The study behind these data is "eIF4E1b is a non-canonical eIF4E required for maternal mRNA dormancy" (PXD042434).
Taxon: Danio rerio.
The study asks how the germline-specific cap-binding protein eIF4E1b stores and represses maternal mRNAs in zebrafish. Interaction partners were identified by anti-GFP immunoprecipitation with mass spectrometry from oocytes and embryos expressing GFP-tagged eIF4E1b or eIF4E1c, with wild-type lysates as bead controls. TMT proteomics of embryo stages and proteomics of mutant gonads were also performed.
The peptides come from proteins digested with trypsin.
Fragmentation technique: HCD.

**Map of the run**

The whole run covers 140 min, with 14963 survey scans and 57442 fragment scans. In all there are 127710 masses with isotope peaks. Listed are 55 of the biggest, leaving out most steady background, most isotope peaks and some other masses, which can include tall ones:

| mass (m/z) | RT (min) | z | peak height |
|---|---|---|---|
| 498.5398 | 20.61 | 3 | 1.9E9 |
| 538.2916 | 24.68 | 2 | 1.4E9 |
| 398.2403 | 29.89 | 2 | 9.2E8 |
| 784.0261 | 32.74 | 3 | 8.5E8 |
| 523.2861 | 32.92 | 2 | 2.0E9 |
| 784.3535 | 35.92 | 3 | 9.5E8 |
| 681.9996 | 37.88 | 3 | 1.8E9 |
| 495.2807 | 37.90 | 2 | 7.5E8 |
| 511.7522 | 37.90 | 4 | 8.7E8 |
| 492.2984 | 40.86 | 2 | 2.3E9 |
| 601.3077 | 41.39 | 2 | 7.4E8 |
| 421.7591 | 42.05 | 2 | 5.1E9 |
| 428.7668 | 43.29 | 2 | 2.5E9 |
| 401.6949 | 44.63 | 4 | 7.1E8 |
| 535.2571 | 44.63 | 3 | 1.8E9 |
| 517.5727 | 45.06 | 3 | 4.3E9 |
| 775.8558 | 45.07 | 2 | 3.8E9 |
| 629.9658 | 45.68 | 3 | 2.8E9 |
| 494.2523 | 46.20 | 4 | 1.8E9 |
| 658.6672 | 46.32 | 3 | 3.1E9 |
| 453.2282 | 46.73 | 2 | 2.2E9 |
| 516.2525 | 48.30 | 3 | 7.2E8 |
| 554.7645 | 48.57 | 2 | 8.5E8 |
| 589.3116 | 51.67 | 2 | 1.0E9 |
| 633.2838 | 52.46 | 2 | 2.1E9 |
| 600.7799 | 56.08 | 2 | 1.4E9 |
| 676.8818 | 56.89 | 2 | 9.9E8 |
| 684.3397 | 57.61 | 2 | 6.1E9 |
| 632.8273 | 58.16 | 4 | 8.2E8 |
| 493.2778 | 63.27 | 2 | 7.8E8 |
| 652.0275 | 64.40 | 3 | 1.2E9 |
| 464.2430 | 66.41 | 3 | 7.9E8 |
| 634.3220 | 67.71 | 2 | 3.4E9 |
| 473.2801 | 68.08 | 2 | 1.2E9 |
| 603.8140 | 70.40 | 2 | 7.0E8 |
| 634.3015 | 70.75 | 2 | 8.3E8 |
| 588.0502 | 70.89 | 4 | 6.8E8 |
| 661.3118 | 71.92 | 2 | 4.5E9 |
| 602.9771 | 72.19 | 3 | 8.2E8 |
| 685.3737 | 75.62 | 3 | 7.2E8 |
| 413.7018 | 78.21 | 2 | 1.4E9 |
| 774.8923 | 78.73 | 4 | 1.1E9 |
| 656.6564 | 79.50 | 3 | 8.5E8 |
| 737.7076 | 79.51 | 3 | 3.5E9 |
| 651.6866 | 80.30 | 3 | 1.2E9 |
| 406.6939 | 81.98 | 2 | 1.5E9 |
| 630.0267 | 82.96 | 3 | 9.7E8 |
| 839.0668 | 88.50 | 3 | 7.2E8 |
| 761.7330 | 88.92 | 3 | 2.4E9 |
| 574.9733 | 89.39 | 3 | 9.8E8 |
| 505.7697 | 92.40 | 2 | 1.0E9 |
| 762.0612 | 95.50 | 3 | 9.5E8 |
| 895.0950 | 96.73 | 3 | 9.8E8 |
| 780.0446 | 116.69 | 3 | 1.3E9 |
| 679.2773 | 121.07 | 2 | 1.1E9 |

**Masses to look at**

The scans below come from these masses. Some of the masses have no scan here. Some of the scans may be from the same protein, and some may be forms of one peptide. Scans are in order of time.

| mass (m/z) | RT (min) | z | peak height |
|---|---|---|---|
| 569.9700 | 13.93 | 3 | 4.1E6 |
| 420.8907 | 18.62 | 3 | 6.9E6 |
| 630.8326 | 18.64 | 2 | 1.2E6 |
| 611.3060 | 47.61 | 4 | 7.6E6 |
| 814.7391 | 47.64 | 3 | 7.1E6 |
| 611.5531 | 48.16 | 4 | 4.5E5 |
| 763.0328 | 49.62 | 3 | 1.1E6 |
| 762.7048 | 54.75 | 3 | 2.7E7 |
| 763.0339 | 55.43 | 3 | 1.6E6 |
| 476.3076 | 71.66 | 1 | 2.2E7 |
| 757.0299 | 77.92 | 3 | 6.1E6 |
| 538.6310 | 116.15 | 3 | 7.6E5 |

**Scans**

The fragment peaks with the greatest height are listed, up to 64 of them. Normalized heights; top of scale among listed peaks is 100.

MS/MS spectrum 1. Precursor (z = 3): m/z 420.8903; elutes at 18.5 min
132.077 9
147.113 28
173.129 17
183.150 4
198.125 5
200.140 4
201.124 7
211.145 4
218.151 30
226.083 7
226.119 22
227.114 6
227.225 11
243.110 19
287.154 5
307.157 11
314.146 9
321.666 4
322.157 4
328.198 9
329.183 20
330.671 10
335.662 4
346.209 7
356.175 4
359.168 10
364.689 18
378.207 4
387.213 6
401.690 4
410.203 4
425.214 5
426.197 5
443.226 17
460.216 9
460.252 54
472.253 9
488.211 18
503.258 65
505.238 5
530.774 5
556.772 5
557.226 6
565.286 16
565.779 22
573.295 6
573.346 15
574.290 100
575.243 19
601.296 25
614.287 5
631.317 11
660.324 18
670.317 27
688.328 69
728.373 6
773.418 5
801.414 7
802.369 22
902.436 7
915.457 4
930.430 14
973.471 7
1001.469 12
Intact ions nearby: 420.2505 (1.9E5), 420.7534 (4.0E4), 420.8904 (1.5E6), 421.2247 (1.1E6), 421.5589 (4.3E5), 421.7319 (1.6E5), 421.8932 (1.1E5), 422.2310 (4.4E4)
Likeliest peptide: LSRDESLNQAK, very strong, 99%
Protein: Myosin-9a isoform X1 (myh9a, A0A8M2BD16)
Annotation:
- y1, 147.113
- a2, 173.129
- y2-H2O, 200.140
- b2, 201.124
- y2, 218.151
- internal NQ, 243.110
- internal NQA, 314.146
- y3-H2O, 328.198
- y3-NH3, 329.183
- b6-H2O++, 335.662
- y3, 346.209
- internal SRD, 359.168
- y4-NH3, 443.226
- y4, 460.252
- b4, 472.253
- internal SRDE, 488.211
- y9++, 530.774
- y10-H2O++, 565.286
- y10-NH3++, 565.779
- y10++, 574.290
- b5, 601.296
- b6-H2O, 670.317
- b6, 688.328
- a7, 773.418
- b7, 801.414
- b8, 915.457

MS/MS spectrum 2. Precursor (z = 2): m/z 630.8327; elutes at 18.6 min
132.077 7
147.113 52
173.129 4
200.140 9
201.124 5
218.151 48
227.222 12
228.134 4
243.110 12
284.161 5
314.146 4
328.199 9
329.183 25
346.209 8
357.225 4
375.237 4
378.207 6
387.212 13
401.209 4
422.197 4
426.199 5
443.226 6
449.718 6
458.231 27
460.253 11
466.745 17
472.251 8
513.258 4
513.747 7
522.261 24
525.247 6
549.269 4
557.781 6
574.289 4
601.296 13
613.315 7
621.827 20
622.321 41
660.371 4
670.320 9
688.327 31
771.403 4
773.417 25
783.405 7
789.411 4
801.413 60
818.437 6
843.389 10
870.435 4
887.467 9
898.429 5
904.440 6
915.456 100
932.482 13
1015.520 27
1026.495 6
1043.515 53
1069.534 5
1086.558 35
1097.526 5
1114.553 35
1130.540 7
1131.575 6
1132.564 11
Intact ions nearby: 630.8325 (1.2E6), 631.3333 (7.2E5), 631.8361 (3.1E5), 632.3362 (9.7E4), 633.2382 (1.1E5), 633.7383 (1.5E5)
The same neutral mass as scan 1, in a different charge state and at about the same time. Shared peaks include that scan's b6, b7, b8, y1, y2, y3, y4 and y10++.
Likeliest peptide: LSRDESLNQAK, very strong, 99%
Protein: Myosin-9a isoform X1 (myh9a, A0A8M2BD16)
Annotation:
- y1, 147.113
- a2, 173.129
- y2-H2O, 200.140
- b2, 201.124
- y2, 218.151
- internal LN, 228.134
- internal NQ, 243.110
- internal NQA, 314.146
- y3-H2O, 328.199
- y3-NH3, 329.183
- y3, 346.209
- b3, 357.225
- b7++, 401.209
- y4-NH3, 443.226
- b8-NH3++, 449.718
- b8++, 458.231
- y4, 460.253
- b4, 472.251
- b9-H2O++, 513.258
- b9-NH3++, 513.747
- b9++, 522.261
- b10-NH3++, 549.269
- b10++, 557.781
- y10++, 574.289
- b5, 601.296
- prec-H2O++, 621.827
- prec-NH3++, 622.321
- y6, 660.371
- b6-H2O, 670.320
- b6, 688.327
- y7-H2O, 771.403
- a7, 773.417
- b7-H2O, 783.405
- y7, 789.411
- b7, 801.413
- b8-NH3, 898.429
- y8, 904.440
- b8, 915.456
- a9, 1015.520
- b9-NH3, 1026.495
- b9, 1043.515
- a10, 1086.558
- b10-NH3, 1097.526
- b10, 1114.553
- y10-NH3, 1130.540

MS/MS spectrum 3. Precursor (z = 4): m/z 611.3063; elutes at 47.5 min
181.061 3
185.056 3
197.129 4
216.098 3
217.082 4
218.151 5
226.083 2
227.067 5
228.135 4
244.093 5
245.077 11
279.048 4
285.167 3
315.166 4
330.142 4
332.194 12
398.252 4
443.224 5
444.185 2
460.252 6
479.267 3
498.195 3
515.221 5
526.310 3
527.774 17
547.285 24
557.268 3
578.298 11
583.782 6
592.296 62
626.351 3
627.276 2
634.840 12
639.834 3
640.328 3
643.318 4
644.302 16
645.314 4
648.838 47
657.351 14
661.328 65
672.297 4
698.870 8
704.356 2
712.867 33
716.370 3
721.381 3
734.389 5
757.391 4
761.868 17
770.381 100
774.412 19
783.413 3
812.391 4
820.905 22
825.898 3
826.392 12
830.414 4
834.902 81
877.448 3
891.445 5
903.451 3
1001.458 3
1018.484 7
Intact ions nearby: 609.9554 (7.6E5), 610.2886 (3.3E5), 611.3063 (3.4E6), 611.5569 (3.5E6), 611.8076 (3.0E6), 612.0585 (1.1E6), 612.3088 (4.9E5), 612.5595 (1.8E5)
Likeliest peptide: RQIQQERDELQDEINSQNAK, very strong, 99%
Protein: Myosin-9a isoform X1 (myh9a, A0A8M2BD16)
Annotation:
- internal SQ, 216.098
- internal DE-CO, 217.082
- y2, 218.151
- internal DE-H2O, 227.067
- internal IN, 228.135
- internal QD, 244.093
- internal DE, 245.077
- b2, 285.167
- y3-NH3, 315.166
- internal NSQ, 330.142
- y3, 332.194
- b3, 398.252
- y4-NH3, 443.224
- internal NSQN, 444.185
- y4, 460.252
- b4, 526.310
- b8++, 527.774
- y5, 547.285
- b9-NH3++, 583.782
- b9++, 592.296
- b10-H2O++, 639.834
- b10-NH3++, 640.328
- y6-H2O, 643.318
- y6-NH3, 644.302
- b10++, 648.838
- y6, 661.328
- b11++, 712.867
- y7-NH3, 757.391
- b12-NH3++, 761.868
- b12++, 770.381
- y7, 774.412
- b6, 783.413
- b13-H2O++, 825.898
- b13-NH3++, 826.392
- b13++, 834.902
- b14++, 891.445
- y8, 903.451
- y9-NH3, 1001.458
- y9, 1018.484

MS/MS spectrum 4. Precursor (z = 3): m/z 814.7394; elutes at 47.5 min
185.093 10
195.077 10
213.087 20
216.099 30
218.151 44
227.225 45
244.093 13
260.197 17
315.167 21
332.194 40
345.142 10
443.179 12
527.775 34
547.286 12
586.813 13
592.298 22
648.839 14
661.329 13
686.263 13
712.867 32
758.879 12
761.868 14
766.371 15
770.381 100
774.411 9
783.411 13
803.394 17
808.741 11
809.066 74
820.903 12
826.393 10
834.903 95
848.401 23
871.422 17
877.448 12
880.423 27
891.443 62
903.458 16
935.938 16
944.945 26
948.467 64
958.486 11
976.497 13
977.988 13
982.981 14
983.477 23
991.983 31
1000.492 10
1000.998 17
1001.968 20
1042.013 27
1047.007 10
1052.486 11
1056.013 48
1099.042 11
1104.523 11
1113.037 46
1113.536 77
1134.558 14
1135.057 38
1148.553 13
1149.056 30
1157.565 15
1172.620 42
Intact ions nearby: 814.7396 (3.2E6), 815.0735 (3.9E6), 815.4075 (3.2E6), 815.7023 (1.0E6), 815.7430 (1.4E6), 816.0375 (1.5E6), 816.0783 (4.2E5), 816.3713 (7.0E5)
Same neutral mass as scan 3, at another charge and at about the same time. Shared peaks include scan 3's b13++, b14++, y2, y3, y5, y6, y7 and y8.
Likeliest peptide: RQIQQERDELQDEINSQNAK, very strong, 99%
Protein: Myosin-9a isoform X1 (myh9a, A0A8M2BD16)
Annotation:
- internal SQ, 216.099
- y2, 218.151
- internal QD, 244.093
- y3-NH3, 315.167
- y3, 332.194
- b8++, 527.775
- y5, 547.286
- b9++, 592.298
- b10++, 648.839
- y6, 661.329
- b11++, 712.867
- b12-NH3++, 761.868
- b12++, 770.381
- y7, 774.411
- b6, 783.411
- prec-H2O+++, 808.741
- prec-NH3+++, 809.066
- b13-NH3++, 826.393
- b13++, 834.903
- b14++, 891.443
- y8, 903.458
- b15++, 948.467
- b16-H2O++, 982.981
- b16-NH3++, 983.477
- b16++, 991.983
- b17-H2O++, 1047.007
- b17++, 1056.013
- b18-NH3++, 1104.523
- b18++, 1113.037
- b18++ isotope, 1113.536
- y19-H2O++, 1134.558
- b19++, 1148.553
- b19++ isotope, 1149.056

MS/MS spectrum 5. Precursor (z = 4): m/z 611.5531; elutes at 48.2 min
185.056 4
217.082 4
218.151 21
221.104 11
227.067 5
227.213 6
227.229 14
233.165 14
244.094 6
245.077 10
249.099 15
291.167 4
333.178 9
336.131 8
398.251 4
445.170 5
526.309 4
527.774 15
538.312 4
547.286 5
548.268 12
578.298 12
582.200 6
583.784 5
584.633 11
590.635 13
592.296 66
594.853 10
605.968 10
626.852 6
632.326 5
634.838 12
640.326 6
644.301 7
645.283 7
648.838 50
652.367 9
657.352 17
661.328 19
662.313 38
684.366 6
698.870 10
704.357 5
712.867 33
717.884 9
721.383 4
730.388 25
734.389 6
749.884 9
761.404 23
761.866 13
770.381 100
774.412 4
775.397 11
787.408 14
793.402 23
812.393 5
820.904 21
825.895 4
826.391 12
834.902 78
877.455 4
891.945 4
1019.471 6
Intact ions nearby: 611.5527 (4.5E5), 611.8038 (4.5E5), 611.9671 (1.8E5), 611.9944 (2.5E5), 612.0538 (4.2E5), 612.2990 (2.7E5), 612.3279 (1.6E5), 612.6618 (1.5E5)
Relative to scan 4, this peptide measures about 0.99 Da heavier. Shared peaks include that scan's b8++, b9++, b10++, b11++, b12++, b13++ and y2. Shifted by that mass: that scan's y3 to 333.178, y5 to 548.268, y6 to 662.313, y7 to 775.397.
Likeliest peptide: RQIQQERDELQDEINSQN[+0.9840]AK, strong, 95%
Protein: Myosin-9a isoform X1 (myh9a, A0A8M2BD16)
Annotation:
- internal DE-CO, 217.082
- y2, 218.151
- internal DE-H2O, 227.067
- internal QD, 244.094
- internal DE, 245.077
- y3, 333.178
- b3, 398.251
- internal NSQN[+0.9840], 445.170
- b4, 526.309
- b8++, 527.774
- y5, 548.268
- b9-NH3++, 583.784
- b9++, 592.296
- b10-NH3++, 640.326
- y6-H2O, 644.301
- y6-NH3, 645.283
- b10++, 648.838
- y6, 662.313
- b11-NH3++, 704.357
- b11++, 712.867
- b12-NH3++, 761.866
- b12++, 770.381
- y7, 775.397
- b13-H2O++, 825.895
- b13-NH3++, 826.391
- b13++, 834.902
- y9, 1019.471

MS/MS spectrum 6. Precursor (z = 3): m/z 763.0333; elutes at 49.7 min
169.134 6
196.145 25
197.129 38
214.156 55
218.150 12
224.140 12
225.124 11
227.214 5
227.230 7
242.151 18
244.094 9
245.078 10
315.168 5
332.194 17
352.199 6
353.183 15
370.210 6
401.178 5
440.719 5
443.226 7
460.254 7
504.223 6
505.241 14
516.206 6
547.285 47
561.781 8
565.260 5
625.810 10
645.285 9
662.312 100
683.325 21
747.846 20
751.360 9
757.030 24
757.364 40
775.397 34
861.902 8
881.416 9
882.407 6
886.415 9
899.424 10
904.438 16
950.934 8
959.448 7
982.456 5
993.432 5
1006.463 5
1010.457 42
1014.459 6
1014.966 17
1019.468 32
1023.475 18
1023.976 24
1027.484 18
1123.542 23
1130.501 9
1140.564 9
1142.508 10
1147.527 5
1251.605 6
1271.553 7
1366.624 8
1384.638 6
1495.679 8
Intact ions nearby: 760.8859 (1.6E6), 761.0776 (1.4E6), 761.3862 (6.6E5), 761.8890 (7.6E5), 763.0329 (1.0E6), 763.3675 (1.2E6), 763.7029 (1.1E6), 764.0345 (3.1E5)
Relative to scan 5, this peptide measures about 156.11 Da lighter. The peaks in common include that scan's y2, y6, y7 and y9. Shifted by that mass: that scan's b3 to 242.151 (b2 here), b4 to 370.210 (b3 here).
Likeliest peptide: QIQQERDELQDEIN[+0.9840]SQNAK, very strong, 99%
Protein: Myosin-9a isoform X1 (myh9a, A0A8M2BD16)
Annotation:
- a2, 214.156
- y2, 218.150
- b2-H2O, 224.140
- b2-NH3, 225.124
- b2, 242.151
- internal QD, 244.094
- internal DE, 245.078
- y3-NH3, 315.168
- y3, 332.194
- b3-H2O, 352.199
- b3-NH3, 353.183
- b3, 370.210
- internal ERD, 401.178
- b7-H2O++, 440.719
- y4-NH3, 443.226
- y4, 460.254
- b8-H2O++, 505.241
- y5, 547.285
- b9-H2O++, 561.781
- y10-H2O++, 565.260
- b10-H2O++, 625.810
- y6-NH3, 645.285
- y6, 662.312
- b11-H2O++, 683.325
- b12-H2O++, 747.846
- prec-H2O+++, 757.030
- prec-NH3+++, 757.364
- y7, 775.397
- b14-H2O++, 861.902
- b7-NH3, 881.416
- y8, 904.438
- y16-NH3++, 950.934
- y16++, 959.448
- b8-NH3, 1010.457
- y17-NH3++, 1014.966
- y9, 1019.468
- y17++, 1023.475
- y17++ isotope, 1023.976
- b8, 1027.484
- b9-NH3, 1123.542
- y10-NH3, 1130.501
- b9, 1140.564
- y10, 1147.527
- b10-NH3, 1251.605
- b11-NH3, 1366.624
- b12-NH3, 1495.679

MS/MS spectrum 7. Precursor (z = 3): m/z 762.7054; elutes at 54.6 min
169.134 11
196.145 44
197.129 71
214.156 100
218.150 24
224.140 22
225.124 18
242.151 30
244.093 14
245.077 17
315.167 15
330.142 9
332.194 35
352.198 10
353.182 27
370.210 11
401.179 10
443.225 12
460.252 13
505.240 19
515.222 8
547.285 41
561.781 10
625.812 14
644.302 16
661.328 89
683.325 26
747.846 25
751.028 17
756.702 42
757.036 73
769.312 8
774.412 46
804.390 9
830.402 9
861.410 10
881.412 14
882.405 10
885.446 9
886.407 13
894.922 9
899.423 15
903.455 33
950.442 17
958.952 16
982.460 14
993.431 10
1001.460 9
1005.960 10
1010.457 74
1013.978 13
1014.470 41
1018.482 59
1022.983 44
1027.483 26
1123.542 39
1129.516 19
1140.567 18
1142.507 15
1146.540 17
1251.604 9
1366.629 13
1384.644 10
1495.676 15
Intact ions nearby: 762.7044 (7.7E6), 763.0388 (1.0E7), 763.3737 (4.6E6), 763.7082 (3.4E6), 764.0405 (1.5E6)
Compared with scan 6, the neutral mass is about 0.98 Da lighter. Recurring here: that scan's b2, b3, b8, b9, y2, y3, y4 and y5. Shifted by that mass: that scan's y6 to 661.328, y7 to 774.412, y8 to 903.455, y9 to 1018.482, y10 to 1146.540.
Likeliest peptide: QIQQERDELQDEINSQNAK, very strong, 99%
Protein: Myosin-9a isoform X1 (myh9a, A0A8M2BD16)
Annotation:
- a2, 214.156
- y2, 218.150
- b2-H2O, 224.140
- b2-NH3, 225.124
- b2, 242.151
- internal QD, 244.093
- internal DE, 245.077
- y3-NH3, 315.167
- internal NSQ, 330.142
- y3, 332.194
- b3-H2O, 352.198
- b3-NH3, 353.182
- b3, 370.210
- internal ERD, 401.179
- y4-NH3, 443.225
- y4, 460.252
- b8-H2O++, 505.240
- y5, 547.285
- b9-H2O++, 561.781
- b10-H2O++, 625.812
- y6-NH3, 644.302
- y6, 661.328
- b11-H2O++, 683.325
- b12-H2O++, 747.846
- prec-H2O+++, 756.702
- prec-NH3+++, 757.036
- y7, 774.412
- b13-H2O++, 804.390
- y14++, 830.402
- b14-H2O++, 861.410
- b7-NH3, 881.412
- y8-H2O, 885.446
- y15-NH3++, 886.407
- y15++, 894.922
- y8, 903.455
- y16-NH3++, 950.442
- y16++, 958.952
- y9-NH3, 1001.460
- b8-NH3, 1010.457
- y17-H2O++, 1013.978
- y17-NH3++, 1014.470
- y9, 1018.482
- y17++, 1022.983
- b8, 1027.483
- b9-NH3, 1123.542
- y10-NH3, 1129.516
- b9, 1140.567
- y10, 1146.540
- b10-NH3, 1251.604
- b11-NH3, 1366.629
- b12-NH3, 1495.676

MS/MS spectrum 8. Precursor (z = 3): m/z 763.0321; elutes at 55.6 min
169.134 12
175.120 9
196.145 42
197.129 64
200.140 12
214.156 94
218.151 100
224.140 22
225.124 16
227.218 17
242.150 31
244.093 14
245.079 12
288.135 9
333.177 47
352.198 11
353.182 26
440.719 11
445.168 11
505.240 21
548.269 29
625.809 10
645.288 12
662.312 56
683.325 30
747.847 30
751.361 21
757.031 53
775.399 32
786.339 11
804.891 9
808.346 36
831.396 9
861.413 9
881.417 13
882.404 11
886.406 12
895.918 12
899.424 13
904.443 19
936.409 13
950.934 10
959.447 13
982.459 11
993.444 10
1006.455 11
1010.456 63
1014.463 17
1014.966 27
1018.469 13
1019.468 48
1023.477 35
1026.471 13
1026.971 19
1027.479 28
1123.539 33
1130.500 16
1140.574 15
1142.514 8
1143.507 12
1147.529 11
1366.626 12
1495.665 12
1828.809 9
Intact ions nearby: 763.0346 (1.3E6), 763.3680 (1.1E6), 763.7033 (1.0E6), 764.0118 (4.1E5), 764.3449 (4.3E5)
Same precursor as scan 6, but 6 min later. A modification may sit on another residue here, which would move the fragments between the two sites. Recurring here: that scan's y2, y6, y7, y8, y9, y10, y16++ and y17++.
Likeliest peptide: QIQQERDELQDEINSQN[+0.9840]AK, very strong, 98%
Protein: Myosin-9a isoform X1 (myh9a, A0A8M2BD16)
Annotation:
- y2-H2O, 200.140
- a2, 214.156
- y2, 218.151
- b2-H2O, 224.140
- b2-NH3, 225.124
- b2, 242.150
- internal QD, 244.093
- internal DE, 245.079
- y3, 333.177
- b3-H2O, 352.198
- b3-NH3, 353.182
- b7-H2O++, 440.719
- internal NSQN[+0.9840], 445.168
- b8-H2O++, 505.240
- y5, 548.269
- b10-H2O++, 625.809
- y6-NH3, 645.288
- y6, 662.312
- b11-H2O++, 683.325
- b12-H2O++, 747.847
- prec-H2O+++, 757.031
- y7, 775.399
- b14-H2O++, 861.413
- b7-NH3, 881.417
- y15-H2O++, 886.406
- y8, 904.443
- y16-NH3++, 950.934
- y16++, 959.447
- b8-NH3, 1010.456
- y17-H2O++, 1014.463
- y17-NH3++, 1014.966
- y9, 1019.468
- y17++, 1023.477
- b17-H2O++, 1026.471
- b17-NH3++, 1026.971
- b8, 1027.479
- b9-NH3, 1123.539
- y10-NH3, 1130.500
- b9, 1140.574
- y10, 1147.529
- b11-NH3, 1366.626
- b12-NH3, 1495.665

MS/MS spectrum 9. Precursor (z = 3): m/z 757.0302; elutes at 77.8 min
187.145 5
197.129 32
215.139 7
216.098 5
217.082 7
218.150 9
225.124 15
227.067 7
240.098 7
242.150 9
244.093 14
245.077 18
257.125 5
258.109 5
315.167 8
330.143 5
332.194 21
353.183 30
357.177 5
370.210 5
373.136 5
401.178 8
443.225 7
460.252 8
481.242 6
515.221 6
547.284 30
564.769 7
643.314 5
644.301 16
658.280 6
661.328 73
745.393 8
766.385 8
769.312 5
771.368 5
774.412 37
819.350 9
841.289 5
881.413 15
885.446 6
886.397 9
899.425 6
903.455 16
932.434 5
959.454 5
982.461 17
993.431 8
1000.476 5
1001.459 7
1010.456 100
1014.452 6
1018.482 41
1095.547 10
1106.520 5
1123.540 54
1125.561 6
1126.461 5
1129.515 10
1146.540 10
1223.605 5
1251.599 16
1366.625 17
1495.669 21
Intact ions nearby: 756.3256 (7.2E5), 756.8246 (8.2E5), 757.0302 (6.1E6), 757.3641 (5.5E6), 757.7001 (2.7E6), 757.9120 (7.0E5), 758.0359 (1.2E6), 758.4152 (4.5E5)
Against scan 7, the neutral mass is about 17.03 Da lighter. Recurring here: scan 7's y3, y4, y5, y6, y7, y8, y9 and y10. Moved by the same mass: scan 7's b2 to 225.124, b3 to 353.183, b8 to 1010.456, b9 to 1123.540.
Likeliest peptide: [-17.0265]-QIQQERDELQDEINSQNAK, very strong, 99%
Protein: Myosin-9a isoform X1 (myh9a, A0A8M2BD16)
Annotation:
- a2, 197.129
- internal SQ, 216.098
- internal DE-CO, 217.082
- y2, 218.150
- b2, 225.124
- internal DE-H2O, 227.067
- internal QE-H2O, 240.098
- internal IQ, 242.150
- internal QD, 244.093
- internal DE, 245.077
- internal QQ, 257.125
- internal QE, 258.109
- y3-NH3, 315.167
- internal NSQ, 330.143
- y3, 332.194
- b3, 353.183
- internal LQD, 357.177
- internal IQQ, 370.210
- internal QDE, 373.136
- internal ERD, 401.178
- y4-NH3, 443.225
- y4, 460.252
- b4, 481.242
- y5, 547.284
- y10-H2O++, 564.769
- y6-H2O, 643.314
- y6-NH3, 644.301
- y6, 661.328
- b6, 766.385
- y7, 774.412
- b7, 881.413
- y8-H2O, 885.446
- y8, 903.455
- a8, 982.461
- b8-NH3, 993.431
- y9-H2O, 1000.476
- y9-NH3, 1001.459
- b8, 1010.456
- y9, 1018.482
- a9, 1095.547
- b9-NH3, 1106.520
- b9, 1123.540
- y10-NH3, 1129.515
- y10, 1146.540
- a10, 1223.605
- b10, 1251.599
- b11, 1366.625
- b12, 1495.669

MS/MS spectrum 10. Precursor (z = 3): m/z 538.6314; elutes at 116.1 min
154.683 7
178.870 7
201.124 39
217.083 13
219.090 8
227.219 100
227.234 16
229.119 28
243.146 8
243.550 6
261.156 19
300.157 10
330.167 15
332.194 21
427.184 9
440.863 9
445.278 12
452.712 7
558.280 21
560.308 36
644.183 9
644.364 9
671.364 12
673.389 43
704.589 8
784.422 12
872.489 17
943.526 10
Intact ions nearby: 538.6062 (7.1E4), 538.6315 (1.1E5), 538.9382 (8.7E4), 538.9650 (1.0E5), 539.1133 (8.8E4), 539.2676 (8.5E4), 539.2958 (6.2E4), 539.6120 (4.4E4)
Likeliest peptide: LDLSELAAQIDLANK, very strong, 99%
Protein: Myosin-9a isoform X1 (myh9a, A0A8M2BD16)
Annotation:
- a2, 201.124
- internal SE, 217.083
- b2, 229.119
- y2-H2O, 243.146
- y2, 261.156
- internal DLA, 300.157
- internal LSE, 330.167
- y3, 332.194
- y4, 445.278
- b5, 558.280
- y5, 560.308
- b6, 671.364
- y6, 673.389
- y7-NH3, 784.422
- y8, 872.489
- y9, 943.526

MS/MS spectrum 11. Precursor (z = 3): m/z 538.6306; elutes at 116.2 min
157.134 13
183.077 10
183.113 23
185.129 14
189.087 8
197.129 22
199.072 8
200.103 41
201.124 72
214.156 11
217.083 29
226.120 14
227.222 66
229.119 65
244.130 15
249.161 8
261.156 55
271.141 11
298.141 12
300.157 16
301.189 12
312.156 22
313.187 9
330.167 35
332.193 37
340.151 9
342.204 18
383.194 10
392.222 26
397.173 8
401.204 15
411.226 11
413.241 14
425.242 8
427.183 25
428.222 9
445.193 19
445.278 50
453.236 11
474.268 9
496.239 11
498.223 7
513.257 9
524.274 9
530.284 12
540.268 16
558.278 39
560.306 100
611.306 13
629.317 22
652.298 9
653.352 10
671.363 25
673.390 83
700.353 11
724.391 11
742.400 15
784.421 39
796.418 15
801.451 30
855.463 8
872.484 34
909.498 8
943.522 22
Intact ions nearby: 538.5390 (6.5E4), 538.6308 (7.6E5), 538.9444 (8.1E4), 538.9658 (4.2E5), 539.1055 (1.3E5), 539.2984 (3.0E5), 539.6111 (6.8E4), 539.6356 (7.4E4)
Same precursor as scan 10 and at about the same time. The peaks in common include scan 10's b6, y2, y3, y4, y5, y6, y8 and y9.
Likeliest peptide: LDLSELAAQIDLANK, very strong, 99%
Protein: Myosin-9a isoform X1 (myh9a, A0A8M2BD16)
Annotation:
- internal LA-CO, 157.134
- internal LA, 185.129
- internal SE-CO, 189.087
- internal SE-H2O, 199.072
- internal AQ, 200.103
- a2, 201.124
- internal SE, 217.083
- b2, 229.119
- y2-NH3, 244.130
- y2, 261.156
- internal AAQ, 271.141
- internal DLA, 300.157
- internal LSE-H2O, 312.156
- internal AQI, 313.187
- internal LSE, 330.167
- y3, 332.193
- b3, 342.204
- y7-H2O++, 392.222
- internal SELA, 401.204
- b4-H2O, 411.226
- internal IDLA, 413.241
- internal DLSE, 445.193
- y4, 445.278
- a5, 530.284
- b5-H2O, 540.268
- b5, 558.278
- y5, 560.306
- b6-H2O, 653.352
- b6, 671.363
- y6, 673.390
- b7-H2O, 724.391
- b7, 742.400
- y7-NH3, 784.421
- y7, 801.451
- y8-NH3, 855.463
- y8, 872.484
- y9, 943.522

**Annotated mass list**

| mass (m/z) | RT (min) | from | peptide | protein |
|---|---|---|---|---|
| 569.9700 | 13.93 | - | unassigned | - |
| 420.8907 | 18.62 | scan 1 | LSRDESLNQAK | myh9a |
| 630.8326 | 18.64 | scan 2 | LSRDESLNQAK | myh9a |
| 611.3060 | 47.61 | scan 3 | RQIQQERDELQDEINSQNAK | myh9a |
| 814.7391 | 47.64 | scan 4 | RQIQQERDELQDEINSQNAK | myh9a |
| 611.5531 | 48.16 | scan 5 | RQIQQERDELQDEINSQN[+0.9840]AK | myh9a |
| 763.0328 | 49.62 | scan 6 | QIQQERDELQDEIN[+0.9840]SQNAK | myh9a |
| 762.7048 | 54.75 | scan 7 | QIQQERDELQDEINSQNAK | myh9a |
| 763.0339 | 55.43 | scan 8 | QIQQERDELQDEINSQN[+0.9840]AK | myh9a |
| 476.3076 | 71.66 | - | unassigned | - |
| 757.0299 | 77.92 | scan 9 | [-17.0265]-QIQQERDELQDEINSQNAK | myh9a |
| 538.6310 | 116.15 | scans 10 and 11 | LDLSELAAQIDLANK | myh9a |

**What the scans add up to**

- Scans 1, 2, 3, 4, 5, 6, 7, 8, 9, 10 and 11: 4 peptides of Myosin-9a isoform X1 (myh9a, A0A8M2BD16). These scans cover residues 1621-1635, 1663-1673 and 1701-1720 of its 1961 residues.